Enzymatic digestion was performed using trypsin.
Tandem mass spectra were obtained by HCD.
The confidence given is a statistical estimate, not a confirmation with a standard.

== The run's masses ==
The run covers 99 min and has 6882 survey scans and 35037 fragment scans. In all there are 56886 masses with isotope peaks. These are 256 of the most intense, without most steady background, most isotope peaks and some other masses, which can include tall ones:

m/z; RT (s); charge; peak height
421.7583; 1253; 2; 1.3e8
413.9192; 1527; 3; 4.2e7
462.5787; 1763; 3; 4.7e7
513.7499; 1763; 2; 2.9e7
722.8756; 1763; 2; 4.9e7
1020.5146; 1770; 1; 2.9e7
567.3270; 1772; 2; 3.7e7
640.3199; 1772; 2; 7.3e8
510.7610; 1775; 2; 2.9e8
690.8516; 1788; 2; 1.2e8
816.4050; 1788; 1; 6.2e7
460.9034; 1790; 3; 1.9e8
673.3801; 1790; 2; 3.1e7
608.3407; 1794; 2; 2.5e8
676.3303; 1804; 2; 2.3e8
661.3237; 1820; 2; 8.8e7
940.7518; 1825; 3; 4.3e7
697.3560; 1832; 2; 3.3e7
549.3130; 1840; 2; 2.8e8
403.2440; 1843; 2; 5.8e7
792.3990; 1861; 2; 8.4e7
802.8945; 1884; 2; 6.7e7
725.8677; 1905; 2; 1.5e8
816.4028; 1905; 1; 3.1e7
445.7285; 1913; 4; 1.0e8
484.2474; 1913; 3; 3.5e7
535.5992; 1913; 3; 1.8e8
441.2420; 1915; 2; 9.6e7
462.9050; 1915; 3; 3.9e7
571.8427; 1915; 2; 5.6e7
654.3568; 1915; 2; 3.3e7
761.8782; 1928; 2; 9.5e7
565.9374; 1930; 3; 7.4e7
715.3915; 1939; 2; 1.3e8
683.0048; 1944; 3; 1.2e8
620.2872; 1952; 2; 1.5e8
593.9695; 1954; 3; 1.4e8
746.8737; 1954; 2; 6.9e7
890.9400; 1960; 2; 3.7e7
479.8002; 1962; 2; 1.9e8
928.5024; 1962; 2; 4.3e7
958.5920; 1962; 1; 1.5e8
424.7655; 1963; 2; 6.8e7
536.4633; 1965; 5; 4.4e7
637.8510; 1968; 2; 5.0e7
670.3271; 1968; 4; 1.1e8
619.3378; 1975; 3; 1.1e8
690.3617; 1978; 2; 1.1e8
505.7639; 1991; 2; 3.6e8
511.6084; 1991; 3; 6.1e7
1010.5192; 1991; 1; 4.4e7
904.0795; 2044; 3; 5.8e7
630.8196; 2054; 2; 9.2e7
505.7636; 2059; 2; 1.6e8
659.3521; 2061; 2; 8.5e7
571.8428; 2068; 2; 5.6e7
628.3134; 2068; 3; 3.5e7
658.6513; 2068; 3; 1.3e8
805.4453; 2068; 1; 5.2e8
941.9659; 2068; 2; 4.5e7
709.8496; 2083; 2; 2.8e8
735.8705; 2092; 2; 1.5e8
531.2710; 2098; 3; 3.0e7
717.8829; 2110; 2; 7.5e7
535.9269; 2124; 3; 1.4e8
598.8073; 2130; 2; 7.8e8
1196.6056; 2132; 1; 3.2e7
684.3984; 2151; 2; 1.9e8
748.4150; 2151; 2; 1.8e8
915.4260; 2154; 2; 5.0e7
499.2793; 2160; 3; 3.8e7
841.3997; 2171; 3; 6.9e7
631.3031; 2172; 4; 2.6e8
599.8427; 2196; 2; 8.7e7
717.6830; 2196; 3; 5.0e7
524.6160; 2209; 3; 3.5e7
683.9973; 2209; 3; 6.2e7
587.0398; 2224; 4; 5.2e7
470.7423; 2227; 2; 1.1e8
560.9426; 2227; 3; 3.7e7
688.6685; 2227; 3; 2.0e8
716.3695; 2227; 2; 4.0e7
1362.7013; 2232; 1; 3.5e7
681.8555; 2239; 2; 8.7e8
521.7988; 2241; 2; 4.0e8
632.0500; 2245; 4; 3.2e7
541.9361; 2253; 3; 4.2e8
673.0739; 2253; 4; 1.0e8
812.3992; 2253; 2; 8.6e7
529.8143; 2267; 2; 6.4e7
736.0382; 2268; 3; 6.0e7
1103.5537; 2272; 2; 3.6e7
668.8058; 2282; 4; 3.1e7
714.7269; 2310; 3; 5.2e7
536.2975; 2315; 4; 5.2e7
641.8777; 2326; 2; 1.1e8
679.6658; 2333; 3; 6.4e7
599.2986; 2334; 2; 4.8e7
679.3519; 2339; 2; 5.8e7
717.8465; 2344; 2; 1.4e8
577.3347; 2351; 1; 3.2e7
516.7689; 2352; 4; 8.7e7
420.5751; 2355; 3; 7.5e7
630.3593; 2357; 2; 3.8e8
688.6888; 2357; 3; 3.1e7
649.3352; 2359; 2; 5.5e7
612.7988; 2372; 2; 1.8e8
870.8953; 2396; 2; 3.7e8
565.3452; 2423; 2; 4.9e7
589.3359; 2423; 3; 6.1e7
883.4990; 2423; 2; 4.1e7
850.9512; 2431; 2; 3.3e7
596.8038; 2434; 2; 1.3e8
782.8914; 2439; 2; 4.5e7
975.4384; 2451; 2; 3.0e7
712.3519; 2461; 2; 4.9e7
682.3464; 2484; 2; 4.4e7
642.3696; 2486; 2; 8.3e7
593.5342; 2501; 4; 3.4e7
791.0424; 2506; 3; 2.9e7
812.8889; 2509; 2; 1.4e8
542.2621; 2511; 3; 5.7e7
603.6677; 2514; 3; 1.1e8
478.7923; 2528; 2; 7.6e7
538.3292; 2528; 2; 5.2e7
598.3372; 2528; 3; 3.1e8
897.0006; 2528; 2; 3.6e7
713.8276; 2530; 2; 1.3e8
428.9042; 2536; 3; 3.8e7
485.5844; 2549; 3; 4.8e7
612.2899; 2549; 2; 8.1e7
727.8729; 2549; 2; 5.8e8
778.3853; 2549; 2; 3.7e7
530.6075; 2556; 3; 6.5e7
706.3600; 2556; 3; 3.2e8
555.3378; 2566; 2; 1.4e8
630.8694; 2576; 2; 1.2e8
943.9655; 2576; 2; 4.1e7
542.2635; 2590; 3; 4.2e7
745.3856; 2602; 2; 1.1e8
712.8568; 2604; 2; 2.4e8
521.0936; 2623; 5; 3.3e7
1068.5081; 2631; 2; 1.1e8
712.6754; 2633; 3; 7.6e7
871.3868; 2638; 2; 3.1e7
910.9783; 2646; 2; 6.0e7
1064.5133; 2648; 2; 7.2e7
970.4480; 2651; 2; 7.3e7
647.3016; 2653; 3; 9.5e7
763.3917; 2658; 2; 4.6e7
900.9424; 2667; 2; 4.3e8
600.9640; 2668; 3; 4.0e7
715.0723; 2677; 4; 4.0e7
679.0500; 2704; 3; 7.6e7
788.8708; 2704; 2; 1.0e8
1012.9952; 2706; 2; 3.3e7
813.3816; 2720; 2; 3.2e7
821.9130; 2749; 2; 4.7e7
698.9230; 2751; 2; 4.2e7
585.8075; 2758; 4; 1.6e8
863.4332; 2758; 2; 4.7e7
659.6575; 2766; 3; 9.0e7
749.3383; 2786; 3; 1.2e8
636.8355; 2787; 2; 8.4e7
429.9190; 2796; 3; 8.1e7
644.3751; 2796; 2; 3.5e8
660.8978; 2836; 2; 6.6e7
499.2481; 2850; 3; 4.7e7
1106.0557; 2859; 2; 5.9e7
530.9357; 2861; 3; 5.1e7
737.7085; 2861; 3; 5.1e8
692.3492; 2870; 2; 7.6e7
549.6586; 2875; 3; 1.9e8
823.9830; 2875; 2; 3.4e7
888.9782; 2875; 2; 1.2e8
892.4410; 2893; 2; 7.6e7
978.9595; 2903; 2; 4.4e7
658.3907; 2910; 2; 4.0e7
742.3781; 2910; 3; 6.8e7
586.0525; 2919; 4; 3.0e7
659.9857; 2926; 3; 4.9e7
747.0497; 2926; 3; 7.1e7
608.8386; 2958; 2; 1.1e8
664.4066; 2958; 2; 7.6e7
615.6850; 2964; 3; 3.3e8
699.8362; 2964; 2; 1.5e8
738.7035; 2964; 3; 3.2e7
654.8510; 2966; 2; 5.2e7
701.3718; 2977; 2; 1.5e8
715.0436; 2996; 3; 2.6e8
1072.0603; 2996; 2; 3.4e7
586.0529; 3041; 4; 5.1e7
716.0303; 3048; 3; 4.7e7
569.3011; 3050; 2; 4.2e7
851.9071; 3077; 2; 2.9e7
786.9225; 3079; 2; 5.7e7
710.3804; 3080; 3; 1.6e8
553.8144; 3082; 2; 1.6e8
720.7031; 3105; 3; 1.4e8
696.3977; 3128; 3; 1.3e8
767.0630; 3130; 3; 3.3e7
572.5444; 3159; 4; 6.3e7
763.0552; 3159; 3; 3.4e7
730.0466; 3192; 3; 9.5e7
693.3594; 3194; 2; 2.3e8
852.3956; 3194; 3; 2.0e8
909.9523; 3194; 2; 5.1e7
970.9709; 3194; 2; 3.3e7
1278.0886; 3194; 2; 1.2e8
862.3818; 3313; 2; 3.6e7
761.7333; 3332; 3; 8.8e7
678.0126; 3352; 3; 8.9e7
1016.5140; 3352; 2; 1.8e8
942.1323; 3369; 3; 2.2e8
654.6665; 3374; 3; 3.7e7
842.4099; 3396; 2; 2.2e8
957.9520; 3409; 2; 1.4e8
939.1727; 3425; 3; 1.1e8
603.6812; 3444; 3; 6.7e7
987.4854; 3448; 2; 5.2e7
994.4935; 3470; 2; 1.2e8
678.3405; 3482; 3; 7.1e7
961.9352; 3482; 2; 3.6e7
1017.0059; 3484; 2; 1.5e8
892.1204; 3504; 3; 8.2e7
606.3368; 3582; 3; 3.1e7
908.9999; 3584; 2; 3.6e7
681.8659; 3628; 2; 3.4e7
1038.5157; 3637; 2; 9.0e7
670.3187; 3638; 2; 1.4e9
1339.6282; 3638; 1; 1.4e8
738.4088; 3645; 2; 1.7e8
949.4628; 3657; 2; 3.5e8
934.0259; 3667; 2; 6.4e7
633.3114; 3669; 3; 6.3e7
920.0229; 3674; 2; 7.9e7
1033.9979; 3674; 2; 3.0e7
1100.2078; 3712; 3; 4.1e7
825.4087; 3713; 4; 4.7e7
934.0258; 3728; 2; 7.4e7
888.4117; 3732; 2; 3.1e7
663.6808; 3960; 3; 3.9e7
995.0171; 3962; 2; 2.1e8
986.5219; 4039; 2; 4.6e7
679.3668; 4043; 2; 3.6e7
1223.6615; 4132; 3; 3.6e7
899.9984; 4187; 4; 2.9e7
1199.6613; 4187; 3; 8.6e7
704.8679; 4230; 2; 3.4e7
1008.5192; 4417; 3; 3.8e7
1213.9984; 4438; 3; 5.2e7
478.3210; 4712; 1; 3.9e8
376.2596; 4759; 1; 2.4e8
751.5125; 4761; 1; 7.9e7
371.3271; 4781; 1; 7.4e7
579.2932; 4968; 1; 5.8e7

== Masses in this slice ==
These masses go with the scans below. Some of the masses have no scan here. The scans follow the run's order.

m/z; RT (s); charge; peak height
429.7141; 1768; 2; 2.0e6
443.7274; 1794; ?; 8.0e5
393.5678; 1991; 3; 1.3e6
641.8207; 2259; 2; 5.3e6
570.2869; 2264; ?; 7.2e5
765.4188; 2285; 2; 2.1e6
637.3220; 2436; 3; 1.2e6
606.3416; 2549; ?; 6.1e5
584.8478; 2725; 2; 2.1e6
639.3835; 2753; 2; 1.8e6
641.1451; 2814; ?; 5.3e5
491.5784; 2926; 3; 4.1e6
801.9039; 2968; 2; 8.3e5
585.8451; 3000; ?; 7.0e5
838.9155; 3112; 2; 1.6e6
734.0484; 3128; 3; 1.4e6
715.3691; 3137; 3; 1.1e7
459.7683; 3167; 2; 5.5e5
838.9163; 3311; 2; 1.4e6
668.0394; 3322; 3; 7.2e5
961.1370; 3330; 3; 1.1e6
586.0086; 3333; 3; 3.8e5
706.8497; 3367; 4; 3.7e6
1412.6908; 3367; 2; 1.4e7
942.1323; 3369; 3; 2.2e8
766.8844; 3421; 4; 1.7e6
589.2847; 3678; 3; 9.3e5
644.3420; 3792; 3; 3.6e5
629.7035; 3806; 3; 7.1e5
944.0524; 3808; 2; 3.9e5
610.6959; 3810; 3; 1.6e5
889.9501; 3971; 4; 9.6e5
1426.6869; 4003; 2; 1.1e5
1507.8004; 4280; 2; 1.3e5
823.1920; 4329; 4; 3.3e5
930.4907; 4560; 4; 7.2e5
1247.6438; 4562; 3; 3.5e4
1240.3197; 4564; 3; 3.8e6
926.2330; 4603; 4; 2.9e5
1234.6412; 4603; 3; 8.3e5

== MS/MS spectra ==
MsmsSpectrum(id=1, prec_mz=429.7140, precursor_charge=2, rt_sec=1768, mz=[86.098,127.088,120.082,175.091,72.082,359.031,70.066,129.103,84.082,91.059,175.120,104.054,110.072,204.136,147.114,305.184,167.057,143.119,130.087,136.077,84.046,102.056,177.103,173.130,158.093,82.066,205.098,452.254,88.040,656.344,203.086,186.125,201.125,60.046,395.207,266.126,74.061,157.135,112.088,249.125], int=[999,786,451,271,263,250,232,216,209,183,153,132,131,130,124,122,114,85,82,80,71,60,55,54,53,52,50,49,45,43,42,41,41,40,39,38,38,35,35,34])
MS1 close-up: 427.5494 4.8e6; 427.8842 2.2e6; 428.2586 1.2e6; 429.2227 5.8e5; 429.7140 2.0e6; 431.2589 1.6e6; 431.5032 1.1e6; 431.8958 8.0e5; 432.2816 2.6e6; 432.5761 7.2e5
Suggested sequence: AMGFFTGK (0.99)
Ions assigned: imm T at 74.061, imm K-NH3 at 84.082, imm M at 104.054, imm F at 120.082, y1-H2O at 129.103, y1-NH3 at 130.087, y1 at 147.114, a2 at 175.091, y2-H2O at 186.125, b2 at 203.086, y2 at 204.136, y3 at 305.184, y4 at 452.254, y6 at 656.344

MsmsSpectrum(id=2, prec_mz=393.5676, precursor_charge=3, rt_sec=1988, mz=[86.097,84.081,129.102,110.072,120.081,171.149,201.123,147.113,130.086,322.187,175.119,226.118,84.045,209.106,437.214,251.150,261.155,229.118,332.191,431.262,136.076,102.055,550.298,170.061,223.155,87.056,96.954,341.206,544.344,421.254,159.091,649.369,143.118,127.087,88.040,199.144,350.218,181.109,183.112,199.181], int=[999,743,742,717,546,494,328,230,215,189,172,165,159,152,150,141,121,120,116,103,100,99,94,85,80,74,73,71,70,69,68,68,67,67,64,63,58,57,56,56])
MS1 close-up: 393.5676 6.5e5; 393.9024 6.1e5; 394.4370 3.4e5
Suggested sequence: VVDLAHLVANK (0.99)
Ions assigned: imm K-NH3 at 84.081, imm L/I at 86.097, imm N at 87.056, imm D at 88.040, imm H at 110.072, y1-H2O at 129.102, y1-NH3 at 130.086, y1 at 147.113, a2 at 171.149, b2 at 199.144, y2 at 261.155, internal LAH at 322.187, y3 at 332.191, y6++ at 341.206, internal HLV at 350.218, internal AHLV at 421.254, y4 at 431.262, internal DLAH at 437.214, y5 at 544.344

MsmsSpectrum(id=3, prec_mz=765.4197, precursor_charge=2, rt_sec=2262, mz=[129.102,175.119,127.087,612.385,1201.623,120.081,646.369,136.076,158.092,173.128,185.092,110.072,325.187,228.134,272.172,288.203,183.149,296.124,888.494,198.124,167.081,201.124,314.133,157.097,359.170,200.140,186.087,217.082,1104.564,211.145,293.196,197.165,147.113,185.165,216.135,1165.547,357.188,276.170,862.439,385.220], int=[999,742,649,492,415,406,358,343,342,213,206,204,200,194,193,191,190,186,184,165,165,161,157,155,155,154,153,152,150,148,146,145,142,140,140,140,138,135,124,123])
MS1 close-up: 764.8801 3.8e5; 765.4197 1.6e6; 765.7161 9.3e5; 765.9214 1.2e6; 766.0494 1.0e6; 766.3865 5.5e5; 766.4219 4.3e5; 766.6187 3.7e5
Suggested sequence: KSLPSEFEPINLR (0.99)
Ions assigned: imm F at 120.081, y1-NH3 at 158.092, y1 at 175.119, b2-H2O at 198.124, b2 at 216.135, y2 at 288.203, internal PSE-H2O at 296.124, internal PSE at 314.133, internal PIN at 325.187, y3-NH3 at 385.220, y5 at 612.385, y7 at 888.494, y9 at 1104.564, y10 at 1201.623

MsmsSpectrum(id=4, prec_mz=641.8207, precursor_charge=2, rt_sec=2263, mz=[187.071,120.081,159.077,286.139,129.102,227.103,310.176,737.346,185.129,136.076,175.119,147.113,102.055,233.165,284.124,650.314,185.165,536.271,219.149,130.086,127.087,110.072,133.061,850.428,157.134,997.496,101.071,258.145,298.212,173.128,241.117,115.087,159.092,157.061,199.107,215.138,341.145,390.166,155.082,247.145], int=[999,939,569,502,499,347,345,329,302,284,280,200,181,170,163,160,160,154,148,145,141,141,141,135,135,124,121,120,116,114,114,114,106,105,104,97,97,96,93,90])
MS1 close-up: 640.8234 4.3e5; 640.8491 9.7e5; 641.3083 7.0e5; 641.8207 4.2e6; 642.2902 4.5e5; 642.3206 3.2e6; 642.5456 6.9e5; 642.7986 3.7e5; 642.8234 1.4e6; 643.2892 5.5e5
Suggested sequence: DAVFLSGGPEYK (0.99)
Ions assigned: imm E at 102.055, imm F at 120.081, internal GP-CO at 127.087, y1-H2O at 129.102, y1-NH3 at 130.086, imm Y at 136.076, y1 at 147.113, internal GP at 155.082, a2 at 159.077, b2 at 187.071, internal PE-CO at 199.107, internal VF-CO at 219.149, internal PE at 227.103, internal VF at 247.145, a3 at 258.145, internal GPE at 284.124, b3 at 286.139, y2 at 310.176, internal GGPE at 341.145, internal PEY at 390.166, y4 at 536.271, y6 at 650.314, y7 at 737.346, y8 at 850.428, y9 at 997.496

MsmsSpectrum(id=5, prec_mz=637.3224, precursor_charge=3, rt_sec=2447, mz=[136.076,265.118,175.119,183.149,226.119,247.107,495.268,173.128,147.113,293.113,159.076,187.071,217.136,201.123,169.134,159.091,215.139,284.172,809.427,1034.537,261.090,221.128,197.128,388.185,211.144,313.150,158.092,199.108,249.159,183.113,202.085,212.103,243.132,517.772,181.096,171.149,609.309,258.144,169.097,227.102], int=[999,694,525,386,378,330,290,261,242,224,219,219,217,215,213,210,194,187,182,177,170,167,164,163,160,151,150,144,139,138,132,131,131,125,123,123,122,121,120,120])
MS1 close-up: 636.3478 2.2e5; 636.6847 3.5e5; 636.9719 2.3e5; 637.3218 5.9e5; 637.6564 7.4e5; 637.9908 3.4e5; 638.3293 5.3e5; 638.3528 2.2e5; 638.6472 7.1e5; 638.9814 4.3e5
Suggested sequence: EYLMEPLPQSINPNHK (0.90)
Ions assigned: imm Y at 136.076, y1 at 147.113, a2 at 265.118, y2 at 284.172, b2 at 293.113, internal PQS at 313.150, b3-H2O at 388.185, y4 at 495.268, y9++ at 517.772, y5 at 609.309, y7 at 809.427, y9 at 1034.537

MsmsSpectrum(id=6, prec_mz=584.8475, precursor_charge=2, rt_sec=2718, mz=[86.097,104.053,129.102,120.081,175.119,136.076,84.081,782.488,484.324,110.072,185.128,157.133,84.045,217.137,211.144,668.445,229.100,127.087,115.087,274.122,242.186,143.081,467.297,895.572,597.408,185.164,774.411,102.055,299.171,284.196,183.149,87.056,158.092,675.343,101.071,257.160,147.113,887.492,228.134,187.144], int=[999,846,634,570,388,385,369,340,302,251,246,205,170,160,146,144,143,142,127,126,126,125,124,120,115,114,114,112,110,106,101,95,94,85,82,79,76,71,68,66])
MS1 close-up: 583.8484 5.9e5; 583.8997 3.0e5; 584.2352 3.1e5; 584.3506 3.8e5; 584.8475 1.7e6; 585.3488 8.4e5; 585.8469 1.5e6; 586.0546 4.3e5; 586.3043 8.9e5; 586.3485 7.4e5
Suggested sequence: AAMLNALPIVR (0.99)
Ions assigned: imm L/I at 86.097, imm N at 87.056, imm M at 104.053, a2 at 115.087, b2 at 143.081, internal AL-CO at 157.133, y1-NH3 at 158.092, y1 at 175.119, internal LP-CO at 183.149, internal AL at 185.128, internal LP at 211.144, internal LN at 228.134, y2-NH3 at 257.160, b3 at 274.122, internal LNA at 299.171, y4-NH3 at 467.297, y4 at 484.324, y5 at 597.408, y6 at 668.445, y7 at 782.488, y8 at 895.572

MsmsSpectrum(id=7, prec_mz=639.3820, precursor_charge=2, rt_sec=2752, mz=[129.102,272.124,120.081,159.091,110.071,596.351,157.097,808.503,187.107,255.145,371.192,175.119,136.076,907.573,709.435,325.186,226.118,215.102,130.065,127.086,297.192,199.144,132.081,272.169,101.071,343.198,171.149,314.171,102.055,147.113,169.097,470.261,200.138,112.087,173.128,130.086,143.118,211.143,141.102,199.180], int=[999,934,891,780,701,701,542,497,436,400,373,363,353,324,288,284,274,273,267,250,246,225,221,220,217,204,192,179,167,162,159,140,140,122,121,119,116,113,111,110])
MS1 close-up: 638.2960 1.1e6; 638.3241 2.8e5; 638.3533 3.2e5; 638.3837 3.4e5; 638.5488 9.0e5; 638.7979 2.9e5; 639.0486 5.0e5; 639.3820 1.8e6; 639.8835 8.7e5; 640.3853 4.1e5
Suggested sequence: GVDVVVIPAGVPR (0.99)
Ions assigned: imm R-NH3 at 112.087, a2 at 129.102, internal PA-CO at 141.102, b2 at 157.097, internal PA at 169.097, internal VV-CO at 171.149, y1 at 175.119, internal VD-CO at 187.107, internal VV at 199.144, internal IP at 211.143, internal VD at 215.102, internal PAG at 226.118, y2-NH3 at 255.145, b3 at 272.124, y2 at 272.169, internal VDV at 314.171, internal PAGV at 325.186, a4 at 343.198, b4 at 371.192, b5 at 470.261, y6 at 596.351, y7 at 709.435, y8 at 808.503, y9 at 907.573

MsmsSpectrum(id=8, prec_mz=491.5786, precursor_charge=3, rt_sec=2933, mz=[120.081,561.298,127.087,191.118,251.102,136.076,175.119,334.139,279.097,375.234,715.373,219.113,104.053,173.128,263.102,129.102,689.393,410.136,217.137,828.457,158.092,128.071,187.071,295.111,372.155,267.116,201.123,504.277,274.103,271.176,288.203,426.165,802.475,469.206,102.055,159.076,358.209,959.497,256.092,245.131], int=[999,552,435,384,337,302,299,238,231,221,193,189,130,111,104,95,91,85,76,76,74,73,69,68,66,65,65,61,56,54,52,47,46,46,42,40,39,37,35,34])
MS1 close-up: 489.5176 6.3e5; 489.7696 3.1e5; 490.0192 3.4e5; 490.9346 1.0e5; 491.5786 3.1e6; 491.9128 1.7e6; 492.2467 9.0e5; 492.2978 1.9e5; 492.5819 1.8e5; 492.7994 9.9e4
Suggested sequence: none found

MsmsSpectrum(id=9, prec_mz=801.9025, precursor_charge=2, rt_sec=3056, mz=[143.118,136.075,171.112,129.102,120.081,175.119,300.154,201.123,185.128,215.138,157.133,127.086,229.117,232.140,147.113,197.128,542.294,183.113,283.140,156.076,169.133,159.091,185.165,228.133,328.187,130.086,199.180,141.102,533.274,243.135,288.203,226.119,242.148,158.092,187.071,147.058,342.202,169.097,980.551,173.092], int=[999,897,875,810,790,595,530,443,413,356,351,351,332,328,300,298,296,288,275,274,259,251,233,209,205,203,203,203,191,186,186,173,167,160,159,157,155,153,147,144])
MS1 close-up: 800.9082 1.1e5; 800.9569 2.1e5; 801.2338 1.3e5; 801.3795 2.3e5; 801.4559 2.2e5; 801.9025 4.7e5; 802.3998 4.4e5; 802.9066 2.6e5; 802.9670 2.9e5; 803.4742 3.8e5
Suggested sequence: AVEVTDEVNLWAEK (0.90)
Ions assigned: y1-H2O at 129.102, y1-NH3 at 130.086, a2 at 143.118, y1 at 147.113, imm W at 159.091, b2 at 171.112, b3 at 300.154, internal VEV at 328.187, y4 at 533.274

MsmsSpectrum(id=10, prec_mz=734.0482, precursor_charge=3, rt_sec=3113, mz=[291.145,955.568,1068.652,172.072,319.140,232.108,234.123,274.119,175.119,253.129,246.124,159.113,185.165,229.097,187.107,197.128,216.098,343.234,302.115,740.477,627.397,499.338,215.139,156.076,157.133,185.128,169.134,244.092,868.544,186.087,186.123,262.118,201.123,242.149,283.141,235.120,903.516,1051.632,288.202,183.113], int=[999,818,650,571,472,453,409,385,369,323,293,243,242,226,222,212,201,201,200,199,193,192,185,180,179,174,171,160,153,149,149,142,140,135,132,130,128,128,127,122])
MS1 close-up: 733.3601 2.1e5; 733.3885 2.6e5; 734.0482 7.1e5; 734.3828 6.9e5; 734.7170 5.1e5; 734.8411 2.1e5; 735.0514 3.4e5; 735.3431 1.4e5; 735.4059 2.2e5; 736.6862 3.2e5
Suggested sequence: [+57.0215]-NFLAGDEDNVISQIQRPVK (0.85); else none of these (0.15)
Ions assigned: internal LA-CO at 157.133, internal PV-CO at 169.134, b1 at 172.072, internal IS-H2O at 183.113, internal LA at 185.128, internal PV at 197.128, internal IS at 201.123, internal SQ at 216.098, internal QI at 242.149, internal AGD at 244.092, a2 at 291.145, b2-NH3 at 302.115, b2 at 319.140, y3 at 343.234, y4 at 499.338, y5 at 627.397, y6 at 740.477, y7 at 868.544, y8 at 955.568, y9-NH3 at 1051.632, y9 at 1068.652

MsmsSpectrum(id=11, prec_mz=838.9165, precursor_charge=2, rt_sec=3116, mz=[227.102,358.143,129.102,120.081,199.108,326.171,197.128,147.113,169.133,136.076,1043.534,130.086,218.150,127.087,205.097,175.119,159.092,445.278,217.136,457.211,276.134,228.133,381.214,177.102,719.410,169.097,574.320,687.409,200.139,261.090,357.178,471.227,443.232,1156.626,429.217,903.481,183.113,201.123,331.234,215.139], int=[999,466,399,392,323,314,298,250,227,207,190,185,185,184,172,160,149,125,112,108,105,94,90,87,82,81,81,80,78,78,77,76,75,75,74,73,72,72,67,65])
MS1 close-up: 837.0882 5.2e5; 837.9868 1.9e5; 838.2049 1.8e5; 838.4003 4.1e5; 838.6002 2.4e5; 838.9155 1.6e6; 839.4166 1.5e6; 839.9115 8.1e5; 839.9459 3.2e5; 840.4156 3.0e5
Suggested sequence: VPEMIGM[+15.9949]SELENLAK (0.95)
Ions assigned: y1-H2O at 129.102, y1-NH3 at 130.086, y1 at 147.113, a2 at 169.133, b2 at 197.128, y2-H2O at 200.139, y2-NH3 at 201.123, y2 at 218.150, b3 at 326.171, y3 at 331.234, internal LEN at 357.178, internal PEM at 358.143, a4 at 429.217, y8-H2O++ at 443.232, y4 at 445.278, b4 at 457.211, internal PEMI at 471.227, y5 at 574.320, y6 at 687.409, y8 at 903.481, y10-CH4SO at 1043.534, y11-CH4SO at 1156.626

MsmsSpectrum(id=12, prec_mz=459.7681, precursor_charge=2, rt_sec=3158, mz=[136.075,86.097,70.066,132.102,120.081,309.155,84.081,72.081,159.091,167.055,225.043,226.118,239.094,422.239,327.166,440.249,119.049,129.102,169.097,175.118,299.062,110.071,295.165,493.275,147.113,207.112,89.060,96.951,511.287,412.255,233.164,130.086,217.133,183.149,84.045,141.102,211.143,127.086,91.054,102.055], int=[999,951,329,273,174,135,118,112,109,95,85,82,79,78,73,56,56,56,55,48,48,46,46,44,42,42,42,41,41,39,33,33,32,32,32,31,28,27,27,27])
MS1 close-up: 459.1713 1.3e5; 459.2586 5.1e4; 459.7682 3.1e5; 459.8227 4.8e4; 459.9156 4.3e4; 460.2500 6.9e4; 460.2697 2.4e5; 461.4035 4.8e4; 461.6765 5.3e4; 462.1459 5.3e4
Suggested sequence: LPAGTIAYL (0.55); else none of these (0.45)
Ions assigned: imm P at 70.066, imm L/I at 86.097, y1 at 132.102, imm Y at 136.075, internal PA-CO at 141.102, internal PA at 169.097, a2 at 183.149, b2 at 211.143, internal PAG at 226.118, y2 at 295.165, internal PAGT at 327.166, a5 at 412.255, b5-H2O at 422.239, b5 at 440.249, internal PAGTIA at 511.287

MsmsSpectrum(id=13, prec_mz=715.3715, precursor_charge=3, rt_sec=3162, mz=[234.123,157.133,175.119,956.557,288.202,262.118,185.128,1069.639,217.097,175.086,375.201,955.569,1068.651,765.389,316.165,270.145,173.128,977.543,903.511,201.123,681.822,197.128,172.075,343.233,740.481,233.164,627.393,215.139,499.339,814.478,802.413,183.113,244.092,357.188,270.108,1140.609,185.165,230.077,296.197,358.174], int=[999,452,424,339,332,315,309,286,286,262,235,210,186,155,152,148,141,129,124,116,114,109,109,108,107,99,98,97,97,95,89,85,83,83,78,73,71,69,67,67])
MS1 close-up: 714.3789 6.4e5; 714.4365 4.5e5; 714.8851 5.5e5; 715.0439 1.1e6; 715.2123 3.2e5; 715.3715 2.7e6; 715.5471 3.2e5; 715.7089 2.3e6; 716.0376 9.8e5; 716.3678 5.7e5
Relative to scan 10, the neutral mass is about 56.03 Da lighter. Shared peaks include that scan's y3, y4, y5, y6, y8 and y9.
Suggested sequence: NFLAGDEDN[+0.9840]VISQIQRPVK (0.55); else NFLAGDEDNVISQ[+0.9840]IQRPVK (0.25); else none of these (0.20)
Positional isomers that this scan does not fully resolve.
Ions assigned (top candidate): a2 at 234.123, internal AGD at 244.092, b2 at 262.118, y3 at 343.233, b3-H2O at 357.188, b3-NH3 at 358.174, b3 at 375.201, y4 at 499.339, y5 at 627.393, y6 at 740.481, y8 at 955.569, y9 at 1068.651

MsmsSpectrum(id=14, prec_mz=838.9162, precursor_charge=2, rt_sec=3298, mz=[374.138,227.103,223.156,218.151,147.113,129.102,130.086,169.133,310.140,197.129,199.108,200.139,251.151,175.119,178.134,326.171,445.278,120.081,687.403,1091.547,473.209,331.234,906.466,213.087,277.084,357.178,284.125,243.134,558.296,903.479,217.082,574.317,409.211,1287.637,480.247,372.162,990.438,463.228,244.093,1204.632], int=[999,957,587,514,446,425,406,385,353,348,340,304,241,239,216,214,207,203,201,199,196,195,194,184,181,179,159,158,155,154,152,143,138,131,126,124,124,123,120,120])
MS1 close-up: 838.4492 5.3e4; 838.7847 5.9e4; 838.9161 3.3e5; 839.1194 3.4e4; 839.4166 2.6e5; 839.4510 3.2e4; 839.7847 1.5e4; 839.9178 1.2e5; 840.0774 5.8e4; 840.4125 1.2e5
The same precursor as scan 11, but 3 min later. A modification may sit on another residue here, which would move the fragments between the two sites. Shared peaks include that scan's b3, y1, y2, y3, y4, y5, y6 and y8.
Suggested sequence: VPEM[+15.9949]IGMSELENLAK (0.99)
Ions assigned: y1-H2O at 129.102, y1-NH3 at 130.086, y1 at 147.113, a2 at 169.133, b2 at 197.129, y2-H2O at 200.139, y2 at 218.151, b3 at 326.171, y3 at 331.234, internal LEN at 357.178, internal PEM[+15.9949] at 374.138, b4-CH4SO at 409.211, y4 at 445.278, b4 at 473.209, y5 at 574.317, y6 at 687.403, y8 at 903.479, b9 at 990.438, y10 at 1091.547, y11 at 1204.632

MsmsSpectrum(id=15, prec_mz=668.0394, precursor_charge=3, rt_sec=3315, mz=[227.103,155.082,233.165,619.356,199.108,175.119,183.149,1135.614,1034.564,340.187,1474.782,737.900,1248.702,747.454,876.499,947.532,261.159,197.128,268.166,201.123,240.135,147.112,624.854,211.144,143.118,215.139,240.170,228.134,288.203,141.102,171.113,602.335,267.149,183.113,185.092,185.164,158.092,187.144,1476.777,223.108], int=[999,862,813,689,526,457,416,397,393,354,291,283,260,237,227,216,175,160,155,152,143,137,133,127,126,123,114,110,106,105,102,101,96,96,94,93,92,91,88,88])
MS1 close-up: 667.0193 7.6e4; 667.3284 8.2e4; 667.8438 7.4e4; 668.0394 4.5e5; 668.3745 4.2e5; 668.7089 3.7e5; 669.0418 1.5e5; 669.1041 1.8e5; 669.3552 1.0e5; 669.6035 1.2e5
Suggested sequence: LFGPLPELTSAEKPALYR (0.99)
Ions assigned: internal GP at 155.082, y1-NH3 at 158.092, y1 at 175.119, internal PL-CO at 183.149, internal LT-CO at 187.144, internal LT-H2O at 197.128, internal PE-CO at 199.108, internal PL at 211.144, internal LT at 215.139, internal PE at 227.103, a2 at 233.165, b2 at 261.159, internal GPL at 268.166, internal LPE at 340.187, y5-NH3 at 602.335, y5 at 619.356, y11++ at 624.854, y13++ at 737.900, y6 at 747.454, y7 at 876.499, y8 at 947.532, y9 at 1034.564, y10 at 1135.614, y11 at 1248.702, y13 at 1474.782

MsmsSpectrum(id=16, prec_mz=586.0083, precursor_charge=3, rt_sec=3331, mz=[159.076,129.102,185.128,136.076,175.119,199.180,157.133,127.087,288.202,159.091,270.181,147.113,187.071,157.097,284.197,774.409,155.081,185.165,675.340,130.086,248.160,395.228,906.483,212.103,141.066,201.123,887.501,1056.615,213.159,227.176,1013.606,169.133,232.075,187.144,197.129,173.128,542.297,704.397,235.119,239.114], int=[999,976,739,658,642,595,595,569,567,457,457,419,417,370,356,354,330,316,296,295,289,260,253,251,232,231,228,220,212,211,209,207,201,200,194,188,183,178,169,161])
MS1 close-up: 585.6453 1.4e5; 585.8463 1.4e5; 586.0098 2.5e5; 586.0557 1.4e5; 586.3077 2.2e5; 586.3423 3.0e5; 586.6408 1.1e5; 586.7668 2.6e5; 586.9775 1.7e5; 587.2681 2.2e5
Suggested sequence: no reliable match

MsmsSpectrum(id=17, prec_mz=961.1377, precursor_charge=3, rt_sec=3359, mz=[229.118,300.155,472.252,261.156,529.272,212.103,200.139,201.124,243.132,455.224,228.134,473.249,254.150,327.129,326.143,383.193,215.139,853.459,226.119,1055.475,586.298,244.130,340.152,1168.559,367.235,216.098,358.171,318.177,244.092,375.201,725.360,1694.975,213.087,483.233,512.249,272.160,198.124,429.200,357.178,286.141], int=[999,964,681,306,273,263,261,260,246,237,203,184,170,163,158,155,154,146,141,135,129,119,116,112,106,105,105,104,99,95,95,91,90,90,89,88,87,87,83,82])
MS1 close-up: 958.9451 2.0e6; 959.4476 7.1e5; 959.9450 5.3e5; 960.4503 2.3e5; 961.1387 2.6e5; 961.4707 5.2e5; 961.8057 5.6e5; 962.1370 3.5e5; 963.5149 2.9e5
Suggested sequence: unidentified

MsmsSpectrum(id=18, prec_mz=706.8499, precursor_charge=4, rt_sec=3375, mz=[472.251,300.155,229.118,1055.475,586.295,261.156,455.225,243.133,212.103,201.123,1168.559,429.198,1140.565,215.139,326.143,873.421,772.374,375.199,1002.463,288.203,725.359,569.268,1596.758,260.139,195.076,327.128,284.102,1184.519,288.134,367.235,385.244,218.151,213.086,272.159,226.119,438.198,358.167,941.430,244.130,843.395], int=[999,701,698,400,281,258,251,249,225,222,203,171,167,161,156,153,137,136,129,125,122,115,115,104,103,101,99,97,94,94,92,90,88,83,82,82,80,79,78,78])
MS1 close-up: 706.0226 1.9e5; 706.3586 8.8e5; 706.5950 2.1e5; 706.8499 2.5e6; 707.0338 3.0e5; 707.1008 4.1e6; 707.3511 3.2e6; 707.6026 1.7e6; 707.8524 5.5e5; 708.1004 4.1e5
Suggested sequence: LDALEPDNRIESEGGLIETWNPNNK (0.90)
Ions assigned: a2 at 201.123, internal NP at 212.103, internal PD at 213.086, internal LE-CO at 215.139, b2 at 229.118, internal LE at 243.133, y2-NH3 at 244.130, internal TW-CO at 260.139, y2 at 261.156, a3 at 272.159, internal TW at 288.134, b3 at 300.155, internal NPN at 326.143, internal PDN at 327.128, y3 at 375.199, internal DALE at 429.198, y4-NH3 at 455.225, y4 at 472.251, y5-NH3 at 569.268, y5 at 586.295, internal PDNRIE at 725.359, y6 at 772.374, y7 at 873.421, y8 at 1002.463, b21-NH3++ at 1168.559, b15 at 1596.758

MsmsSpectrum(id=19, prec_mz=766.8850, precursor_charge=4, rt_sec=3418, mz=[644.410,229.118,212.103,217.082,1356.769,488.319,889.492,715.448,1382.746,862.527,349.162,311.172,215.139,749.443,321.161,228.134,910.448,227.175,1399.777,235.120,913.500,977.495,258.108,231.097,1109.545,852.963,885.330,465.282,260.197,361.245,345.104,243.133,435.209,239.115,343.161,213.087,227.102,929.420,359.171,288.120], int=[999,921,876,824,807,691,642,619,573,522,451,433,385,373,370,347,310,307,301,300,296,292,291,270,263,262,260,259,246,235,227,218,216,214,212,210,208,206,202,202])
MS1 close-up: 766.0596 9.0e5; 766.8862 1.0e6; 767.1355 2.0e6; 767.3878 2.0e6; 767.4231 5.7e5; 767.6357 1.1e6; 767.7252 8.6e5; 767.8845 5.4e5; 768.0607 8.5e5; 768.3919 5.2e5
Suggested sequence: VESEAGLTETWNPNHPELK[+57.0215]C[+57.0215]AGVSLIR (0.30); else VESEAGLTETWNPNHPE[+57.0215]LKC[+57.0215]AGVSLIR (0.05); else none of these (0.65)
Positional isomers that this scan does not fully resolve.
Ions assigned (top candidate): internal AGV at 228.134, b2 at 229.118, internal EAG at 258.108, internal SEA at 288.120, internal PNH at 349.162, y4 at 488.319, y6 at 644.410, y7 at 715.448, y12-NH3 at 1382.746, y12 at 1399.777

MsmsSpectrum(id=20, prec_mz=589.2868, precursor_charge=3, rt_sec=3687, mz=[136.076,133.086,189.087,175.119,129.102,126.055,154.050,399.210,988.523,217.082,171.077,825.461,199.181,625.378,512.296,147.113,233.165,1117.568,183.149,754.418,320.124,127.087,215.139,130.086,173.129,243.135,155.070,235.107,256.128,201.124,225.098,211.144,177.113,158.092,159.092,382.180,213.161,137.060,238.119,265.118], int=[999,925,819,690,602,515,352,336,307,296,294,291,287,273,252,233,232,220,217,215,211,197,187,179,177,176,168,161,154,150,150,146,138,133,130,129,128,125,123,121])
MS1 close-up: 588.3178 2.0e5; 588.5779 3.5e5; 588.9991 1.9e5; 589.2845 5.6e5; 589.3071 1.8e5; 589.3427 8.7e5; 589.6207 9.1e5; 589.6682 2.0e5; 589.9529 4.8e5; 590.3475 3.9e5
Suggested sequence: SEGDFLEYAELISHR (0.99)
Ions assigned: imm Y at 136.076, y1-NH3 at 158.092, internal IS-CO at 173.129, y1 at 175.119, a2 at 189.087, internal IS at 201.124, internal LE-CO at 215.139, b2 at 217.082, internal SH at 225.098, internal YA at 235.107, internal LE at 243.135, internal GDF at 320.124, y3-NH3 at 382.180, y3 at 399.210, y4 at 512.296, y5 at 625.378, y6 at 754.418, y7 at 825.461, y8 at 988.523, y9 at 1117.568

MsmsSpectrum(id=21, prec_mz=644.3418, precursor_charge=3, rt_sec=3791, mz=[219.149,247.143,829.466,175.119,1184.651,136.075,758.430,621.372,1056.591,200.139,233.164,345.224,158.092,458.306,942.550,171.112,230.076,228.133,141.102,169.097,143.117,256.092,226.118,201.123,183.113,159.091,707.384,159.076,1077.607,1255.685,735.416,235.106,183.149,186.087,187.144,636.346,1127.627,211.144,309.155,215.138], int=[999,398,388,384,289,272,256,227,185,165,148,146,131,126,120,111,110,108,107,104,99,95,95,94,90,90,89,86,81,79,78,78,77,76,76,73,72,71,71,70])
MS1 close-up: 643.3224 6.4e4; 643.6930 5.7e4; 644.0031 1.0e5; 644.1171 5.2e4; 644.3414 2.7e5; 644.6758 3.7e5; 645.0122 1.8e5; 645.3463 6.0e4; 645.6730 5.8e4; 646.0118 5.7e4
Suggested sequence: VFLGGDSAGANIAHYLGIR (0.99)
Ions assigned: imm Y at 136.075, internal LG-CO at 143.117, y1-NH3 at 158.092, internal SA at 159.076, internal LG at 171.112, y1 at 175.119, internal AN at 186.087, internal NI-CO at 200.139, a2 at 219.149, internal NI at 228.133, internal GGD at 230.076, b2 at 247.143, y3 at 345.224, y4 at 458.306, y5 at 621.372, y6 at 758.430, y7 at 829.466, y8 at 942.550, y9 at 1056.591, y10 at 1127.627, y11 at 1184.651, y12 at 1255.685

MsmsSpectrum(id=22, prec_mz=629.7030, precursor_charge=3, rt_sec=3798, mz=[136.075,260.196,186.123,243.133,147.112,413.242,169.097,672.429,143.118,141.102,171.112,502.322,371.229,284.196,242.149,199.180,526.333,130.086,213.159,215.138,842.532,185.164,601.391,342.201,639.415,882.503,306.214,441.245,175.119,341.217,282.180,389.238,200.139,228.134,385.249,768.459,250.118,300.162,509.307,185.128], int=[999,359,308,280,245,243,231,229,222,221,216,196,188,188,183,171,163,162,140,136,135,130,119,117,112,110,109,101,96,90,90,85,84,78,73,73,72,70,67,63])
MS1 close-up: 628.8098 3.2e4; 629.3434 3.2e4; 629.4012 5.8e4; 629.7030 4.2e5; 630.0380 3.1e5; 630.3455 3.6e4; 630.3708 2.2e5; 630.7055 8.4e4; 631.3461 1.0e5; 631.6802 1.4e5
Suggested sequence: [+57.0215]-LLKNIENYGLAVLEIK (0.90)
Ions assigned: y1-NH3 at 130.086, imm Y at 136.075, a1 at 143.118, y1 at 147.112, b1 at 171.112, internal LA at 185.128, internal VL-CO at 185.164, internal NI-CO at 200.139, internal VL at 213.159, internal IE-CO at 215.138, internal NI at 228.134, internal GLA at 242.149, internal IE at 243.133, y2 at 260.196, b2 at 284.196, internal GLAV at 341.217, internal VLE at 342.201, y3-H2O at 371.229, y3 at 389.238, y4 at 502.322, b4-NH3 at 509.307, b4 at 526.333, y5 at 601.391, b5 at 639.415, y6 at 672.429, b6 at 768.459, y8 at 842.532, b7 at 882.503

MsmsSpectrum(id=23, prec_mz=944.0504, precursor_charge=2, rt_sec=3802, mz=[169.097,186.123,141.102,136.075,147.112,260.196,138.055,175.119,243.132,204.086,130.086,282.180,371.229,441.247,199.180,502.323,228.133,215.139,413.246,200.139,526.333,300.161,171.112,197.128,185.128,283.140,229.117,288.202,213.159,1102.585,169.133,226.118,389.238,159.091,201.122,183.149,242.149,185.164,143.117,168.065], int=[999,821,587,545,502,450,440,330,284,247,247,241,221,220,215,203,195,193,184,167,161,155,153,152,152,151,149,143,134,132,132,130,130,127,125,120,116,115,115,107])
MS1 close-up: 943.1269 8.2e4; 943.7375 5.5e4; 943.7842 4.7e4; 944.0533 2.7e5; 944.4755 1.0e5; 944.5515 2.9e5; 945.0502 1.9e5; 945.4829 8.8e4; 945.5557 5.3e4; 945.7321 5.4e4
Suggested sequence: LLK[+57.0215]NIENYGLAVLEIK (0.20); else [+57.0215]-LLKNIENYGLAVLEIK (0.15); else none of these (0.65)
Positional isomers that this scan does not fully resolve.
Ions assigned (top candidate): y1-NH3 at 130.086, imm Y at 136.075, y1 at 147.112, a2 at 199.180, internal GLA at 242.149, y2 at 260.196, y3-H2O at 371.229, y3 at 389.238, internal LK[+57.0215]N at 413.246, y4 at 502.323, b4 at 526.333, b9 at 1102.585

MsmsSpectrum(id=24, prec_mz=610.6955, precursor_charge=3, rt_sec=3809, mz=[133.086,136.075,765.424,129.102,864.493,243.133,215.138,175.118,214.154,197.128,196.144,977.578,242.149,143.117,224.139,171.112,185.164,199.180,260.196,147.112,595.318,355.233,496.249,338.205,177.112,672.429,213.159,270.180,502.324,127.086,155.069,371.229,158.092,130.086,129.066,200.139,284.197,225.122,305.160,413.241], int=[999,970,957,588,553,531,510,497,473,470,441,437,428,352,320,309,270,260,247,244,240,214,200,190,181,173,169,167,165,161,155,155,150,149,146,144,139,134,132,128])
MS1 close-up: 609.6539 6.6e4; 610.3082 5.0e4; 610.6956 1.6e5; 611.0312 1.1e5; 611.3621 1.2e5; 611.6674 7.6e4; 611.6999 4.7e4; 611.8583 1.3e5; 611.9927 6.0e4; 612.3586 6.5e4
Compared with scan 22, this peptide measures about 57.02 Da lighter. Shared peaks include scan 22's y1, y2, y4 and y6.
Suggested sequence: LLKNIENYGLAVLEIK (0.90)
Ions assigned: y1-H2O at 129.102, y1-NH3 at 130.086, imm Y at 136.075, y1 at 147.112, a2 at 199.180, y2 at 260.196, y3-H2O at 371.229, b7++ at 413.241, y4 at 502.324, y6 at 672.429

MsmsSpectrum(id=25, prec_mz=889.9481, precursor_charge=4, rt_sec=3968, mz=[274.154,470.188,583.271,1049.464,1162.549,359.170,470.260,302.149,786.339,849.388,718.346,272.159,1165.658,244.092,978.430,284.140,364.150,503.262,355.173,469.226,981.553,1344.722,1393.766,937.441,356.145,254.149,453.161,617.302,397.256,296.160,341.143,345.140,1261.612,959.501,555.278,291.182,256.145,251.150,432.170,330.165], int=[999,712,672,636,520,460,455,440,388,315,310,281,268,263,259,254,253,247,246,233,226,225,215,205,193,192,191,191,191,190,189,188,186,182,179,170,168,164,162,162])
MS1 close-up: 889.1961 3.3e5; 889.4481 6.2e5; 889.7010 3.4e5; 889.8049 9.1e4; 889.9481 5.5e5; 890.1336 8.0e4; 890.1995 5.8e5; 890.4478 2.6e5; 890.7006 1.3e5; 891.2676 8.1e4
Suggested sequence: NPEEIPWGEVGADFVVESTGVFTDKDKAAAHLK (0.60); else none of these (0.40)
Ions assigned: internal GAD at 244.092, b3 at 341.143, internal PEE at 356.145, internal FTD at 364.150, y3 at 397.256, b4-NH3 at 453.161, internal PEEI at 469.226, b4 at 470.188, a5 at 555.278, b5 at 583.271, b7-NH3 at 849.388, y12 at 1344.722

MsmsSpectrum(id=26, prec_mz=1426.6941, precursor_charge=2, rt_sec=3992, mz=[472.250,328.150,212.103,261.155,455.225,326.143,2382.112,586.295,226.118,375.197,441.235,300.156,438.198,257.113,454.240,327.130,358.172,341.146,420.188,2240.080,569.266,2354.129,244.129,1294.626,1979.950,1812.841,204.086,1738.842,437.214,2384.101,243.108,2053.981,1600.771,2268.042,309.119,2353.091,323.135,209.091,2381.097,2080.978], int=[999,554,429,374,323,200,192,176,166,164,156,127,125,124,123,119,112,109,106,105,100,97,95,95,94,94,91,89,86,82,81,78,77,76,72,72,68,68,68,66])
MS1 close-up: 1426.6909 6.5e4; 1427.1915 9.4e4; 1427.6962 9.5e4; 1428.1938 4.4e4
Suggested sequence: [+27.9949]-LDALEPDNRIESEGGLIETWNPNNK (0.40); else none of these (0.60)
Ions assigned: internal NP at 212.103, y2-NH3 at 244.129, b2 at 257.113, y2 at 261.155, a3 at 300.156, internal NPN at 326.143, internal PDN at 327.130, b3 at 328.150, y3-NH3 at 358.172, y3 at 375.197, b4 at 441.235, y4-H2O at 454.240, y4-NH3 at 455.225, y4 at 472.250, y5-NH3 at 569.266, y5 at 586.295, b11 at 1294.626, b18 at 1979.950, y18-NH3 at 2053.981

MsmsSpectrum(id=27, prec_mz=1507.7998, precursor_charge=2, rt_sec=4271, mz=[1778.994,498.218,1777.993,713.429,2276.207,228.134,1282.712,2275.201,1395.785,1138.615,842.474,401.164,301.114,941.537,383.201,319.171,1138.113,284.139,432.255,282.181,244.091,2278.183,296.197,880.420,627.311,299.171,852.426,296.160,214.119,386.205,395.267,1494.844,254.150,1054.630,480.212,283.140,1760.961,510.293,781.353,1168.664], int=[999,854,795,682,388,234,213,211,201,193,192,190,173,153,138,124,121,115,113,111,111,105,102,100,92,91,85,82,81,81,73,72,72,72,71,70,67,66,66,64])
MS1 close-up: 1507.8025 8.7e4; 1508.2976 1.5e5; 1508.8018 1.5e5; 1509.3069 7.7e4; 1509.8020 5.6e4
Suggested sequence: LNVDQGIPPTSDPWVINNIVEPALLSGR (0.99)
Ions assigned: internal NV at 214.119, b2 at 228.134, internal DQ at 244.091, internal PAL at 282.181, internal PW at 284.139, internal PPT at 296.160, internal QGI at 299.171, internal DQG at 301.114, y3 at 319.171, internal PALL at 395.267, internal PTSD at 401.164, y4 at 432.255, internal PPTSD at 498.218, b6 at 627.311, y7 at 713.429, y8 at 842.474, y9 at 941.537, y10 at 1054.630, y21++ at 1138.113, y21++ iso1 at 1138.615, y11 at 1168.664, y12 at 1282.712, y13 at 1395.785, y14 at 1494.844, y16-NH3 at 1760.961, y16 at 1777.993, y16 iso1 at 1778.994, y21 at 2275.201, y21 iso1 at 2276.207

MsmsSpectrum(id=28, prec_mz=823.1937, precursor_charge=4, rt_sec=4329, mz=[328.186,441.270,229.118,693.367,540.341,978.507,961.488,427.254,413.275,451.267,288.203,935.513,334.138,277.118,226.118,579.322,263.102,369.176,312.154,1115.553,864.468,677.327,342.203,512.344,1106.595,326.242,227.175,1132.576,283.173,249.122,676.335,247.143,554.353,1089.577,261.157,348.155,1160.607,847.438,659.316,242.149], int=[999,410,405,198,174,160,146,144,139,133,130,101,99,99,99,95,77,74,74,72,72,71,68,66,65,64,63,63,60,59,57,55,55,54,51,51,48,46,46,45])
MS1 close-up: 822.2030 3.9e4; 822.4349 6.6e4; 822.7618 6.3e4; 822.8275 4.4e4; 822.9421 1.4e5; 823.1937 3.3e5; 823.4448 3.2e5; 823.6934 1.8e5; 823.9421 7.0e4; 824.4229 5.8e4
Suggested sequence: unassigned

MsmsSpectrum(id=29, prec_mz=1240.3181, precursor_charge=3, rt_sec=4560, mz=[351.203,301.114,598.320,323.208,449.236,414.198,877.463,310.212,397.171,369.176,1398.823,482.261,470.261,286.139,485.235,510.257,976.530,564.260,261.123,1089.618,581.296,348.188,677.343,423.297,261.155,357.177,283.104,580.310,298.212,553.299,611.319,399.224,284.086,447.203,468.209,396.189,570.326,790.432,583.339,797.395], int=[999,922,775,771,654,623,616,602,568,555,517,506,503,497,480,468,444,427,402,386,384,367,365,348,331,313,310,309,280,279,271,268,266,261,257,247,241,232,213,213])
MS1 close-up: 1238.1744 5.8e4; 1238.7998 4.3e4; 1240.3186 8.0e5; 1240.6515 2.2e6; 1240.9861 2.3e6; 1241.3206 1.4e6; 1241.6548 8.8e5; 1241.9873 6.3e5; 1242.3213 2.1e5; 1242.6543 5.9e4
Suggested sequence: QGDLIAIPPGVPYWTYNYGNTPLVIVSLLDTSNK (0.90)
Ions assigned: internal PY at 261.123, y2 at 261.155, b3-H2O at 283.104, b3-NH3 at 284.086, internal GDL at 286.139, internal LIA at 298.212, b3 at 301.114, internal PLV at 310.212, y3 at 348.188, internal PPGV at 351.203, b4-H2O at 396.189, b4-NH3 at 397.171, internal GDLI at 399.224, b4 at 414.198, internal PLVI at 423.297, internal PYW at 447.203, y4 at 449.236, b5-NH3 at 510.257, y5 at 564.260, a6 at 570.326, b6-H2O at 580.310, b6-NH3 at 581.296, b6 at 598.320, internal PPGVPY at 611.319, y6 at 677.343, y7 at 790.432, y8 at 877.463, y9 at 976.530, y10 at 1089.618, y13 at 1398.823

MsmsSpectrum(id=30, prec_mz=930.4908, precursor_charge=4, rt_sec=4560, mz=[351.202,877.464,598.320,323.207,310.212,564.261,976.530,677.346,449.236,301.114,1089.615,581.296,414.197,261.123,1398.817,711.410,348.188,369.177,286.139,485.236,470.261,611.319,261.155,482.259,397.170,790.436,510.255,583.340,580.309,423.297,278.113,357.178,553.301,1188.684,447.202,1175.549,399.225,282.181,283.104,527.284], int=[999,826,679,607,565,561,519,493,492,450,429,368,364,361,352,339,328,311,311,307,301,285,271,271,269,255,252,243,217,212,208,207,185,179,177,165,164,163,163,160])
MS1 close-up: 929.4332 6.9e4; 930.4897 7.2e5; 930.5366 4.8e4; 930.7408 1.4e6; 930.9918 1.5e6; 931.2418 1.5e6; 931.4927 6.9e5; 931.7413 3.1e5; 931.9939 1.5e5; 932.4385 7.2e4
Same neutral mass as scan 29, in a different charge state and at about the same time. Shared peaks include that scan's y4, y5, y6, y7, y8, y9, y10 and y13.
Suggested sequence: QGDLIAIPPGVPYWTYNYGNTPLVIVSLLDTSNK (0.90)
Ions assigned: internal PY at 261.123, y2 at 261.155, internal YN at 278.113, internal AIP at 282.181, b3-H2O at 283.104, internal GDL at 286.139, b3 at 301.114, internal PLV at 310.212, y3 at 348.188, internal PPGV at 351.202, b4-NH3 at 397.170, internal GDLI at 399.225, b4 at 414.197, internal PLVI at 423.297, internal PYW at 447.202, y4 at 449.236, b5-NH3 at 510.255, b5 at 527.284, y5 at 564.261, b6-H2O at 580.309, b6-NH3 at 581.296, b6 at 598.320, internal PPGVPY at 611.319, y6 at 677.346, b7 at 711.410, y7 at 790.436, y8 at 877.464, y9 at 976.530, y10 at 1089.615, y11 at 1188.684, y13 at 1398.817

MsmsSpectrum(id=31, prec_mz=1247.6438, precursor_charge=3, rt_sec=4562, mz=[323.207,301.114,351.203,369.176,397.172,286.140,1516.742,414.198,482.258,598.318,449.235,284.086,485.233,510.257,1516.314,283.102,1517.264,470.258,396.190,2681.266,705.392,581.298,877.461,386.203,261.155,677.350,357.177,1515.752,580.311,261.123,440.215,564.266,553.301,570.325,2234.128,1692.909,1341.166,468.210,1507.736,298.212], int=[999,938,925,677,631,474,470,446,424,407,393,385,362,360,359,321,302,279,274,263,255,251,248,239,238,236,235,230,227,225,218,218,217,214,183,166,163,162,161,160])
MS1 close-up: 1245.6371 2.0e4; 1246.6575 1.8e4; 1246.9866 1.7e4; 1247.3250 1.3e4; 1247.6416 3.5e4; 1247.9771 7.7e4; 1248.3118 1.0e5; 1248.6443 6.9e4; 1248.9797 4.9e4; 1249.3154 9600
Suggested sequence: unknown

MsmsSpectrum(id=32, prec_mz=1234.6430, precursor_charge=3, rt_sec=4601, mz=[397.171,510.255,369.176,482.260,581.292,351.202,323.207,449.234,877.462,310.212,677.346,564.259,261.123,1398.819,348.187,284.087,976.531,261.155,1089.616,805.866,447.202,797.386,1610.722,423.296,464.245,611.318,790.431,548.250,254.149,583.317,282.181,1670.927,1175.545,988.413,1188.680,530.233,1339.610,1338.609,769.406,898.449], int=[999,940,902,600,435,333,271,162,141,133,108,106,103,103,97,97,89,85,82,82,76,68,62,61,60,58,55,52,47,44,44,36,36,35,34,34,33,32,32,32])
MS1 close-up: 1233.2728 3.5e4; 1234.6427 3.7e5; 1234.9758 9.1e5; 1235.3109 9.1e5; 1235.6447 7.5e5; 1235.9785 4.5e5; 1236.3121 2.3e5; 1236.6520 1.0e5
Compared with scan 29, the neutral mass is about 17.03 Da lighter. Shared peaks include scan 29's y4, y5, y6, y7, y8, y9, y10 and y13. Shifted by that mass: scan 29's b3 to 284.087, b4 to 397.171, b6 to 581.292.
Suggested sequence: [-17.0265]-QGDLIAIPPGVPYWTYNYGNTPLVIVSLLDTSNK (0.90)
Ions assigned: internal PGV at 254.149, internal PY at 261.123, y2 at 261.155, internal AIP at 282.181, b3 at 284.087, internal PLV at 310.212, y3 at 348.187, internal PPGV at 351.202, a4 at 369.176, b4 at 397.171, internal PLVI at 423.296, internal PYW at 447.202, y4 at 449.234, a5 at 482.260, b5 at 510.255, internal PYWT at 548.250, y5 at 564.259, b6 at 581.292, internal PPGVPY at 611.318, y6 at 677.346, y7 at 790.431, y8 at 877.462, y9 at 976.531, y10 at 1089.616, y11 at 1188.680, y13 at 1398.819, y16 at 1670.927

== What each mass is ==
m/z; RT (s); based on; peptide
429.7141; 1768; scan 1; AMGFFTGK
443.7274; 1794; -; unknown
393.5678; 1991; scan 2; VVDLAHLVANK
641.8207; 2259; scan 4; DAVFLSGGPEYK
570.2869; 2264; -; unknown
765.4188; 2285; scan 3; KSLPSEFEPINLR
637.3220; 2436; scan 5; EYLMEPLPQSINPNHK
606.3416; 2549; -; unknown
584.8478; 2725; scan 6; AAMLNALPIVR
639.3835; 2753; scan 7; GVDVVVIPAGVPR
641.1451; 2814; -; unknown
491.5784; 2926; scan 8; unknown
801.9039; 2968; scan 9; AVEVTDEVNLWAEK
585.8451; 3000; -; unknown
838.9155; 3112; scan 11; VPEMIGM[+15.9949]SELENLAK
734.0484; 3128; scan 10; [+57.0215]-NFLAGDEDNVISQIQRPVK
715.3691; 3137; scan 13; NFLAGDEDN[+0.9840]VISQIQRPVK (uncertain)
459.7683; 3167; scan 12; LPAGTIAYL (uncertain)
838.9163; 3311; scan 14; VPEM[+15.9949]IGMSELENLAK
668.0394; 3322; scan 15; LFGPLPELTSAEKPALYR
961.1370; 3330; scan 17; unknown
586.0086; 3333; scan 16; unknown
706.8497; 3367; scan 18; LDALEPDNRIESEGGLIETWNPNNK
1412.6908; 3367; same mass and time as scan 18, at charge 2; LDALEPDNRIESEGGLIETWNPNNK
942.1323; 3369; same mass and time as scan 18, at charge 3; LDALEPDNRIESEGGLIETWNPNNK
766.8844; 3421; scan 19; VESEAGLTETWNPNHPELK[+57.0215]C[+57.0215]AGVSLIR (only a guess)
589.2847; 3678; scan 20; SEGDFLEYAELISHR
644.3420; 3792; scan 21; VFLGGDSAGANIAHYLGIR
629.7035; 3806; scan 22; [+57.0215]-LLKNIENYGLAVLEIK
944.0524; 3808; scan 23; LLK[+57.0215]NIENYGLAVLEIK (only a guess)
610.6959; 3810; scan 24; LLKNIENYGLAVLEIK
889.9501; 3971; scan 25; NPEEIPWGEVGADFVVESTGVFTDKDKAAAHLK (uncertain)
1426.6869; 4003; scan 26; [+27.9949]-LDALEPDNRIESEGGLIETWNPNNK (only a guess)
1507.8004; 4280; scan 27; LNVDQGIPPTSDPWVINNIVEPALLSGR
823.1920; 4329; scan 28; unknown
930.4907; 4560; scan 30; QGDLIAIPPGVPYWTYNYGNTPLVIVSLLDTSNK
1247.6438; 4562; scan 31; unknown
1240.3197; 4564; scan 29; QGDLIAIPPGVPYWTYNYGNTPLVIVSLLDTSNK
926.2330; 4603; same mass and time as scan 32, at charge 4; [-17.0265]-QGDLIAIPPGVPYWTYNYGNTPLVIVSLLDTSNK
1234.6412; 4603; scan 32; [-17.0265]-QGDLIAIPPGVPYWTYNYGNTPLVIVSLLDTSNK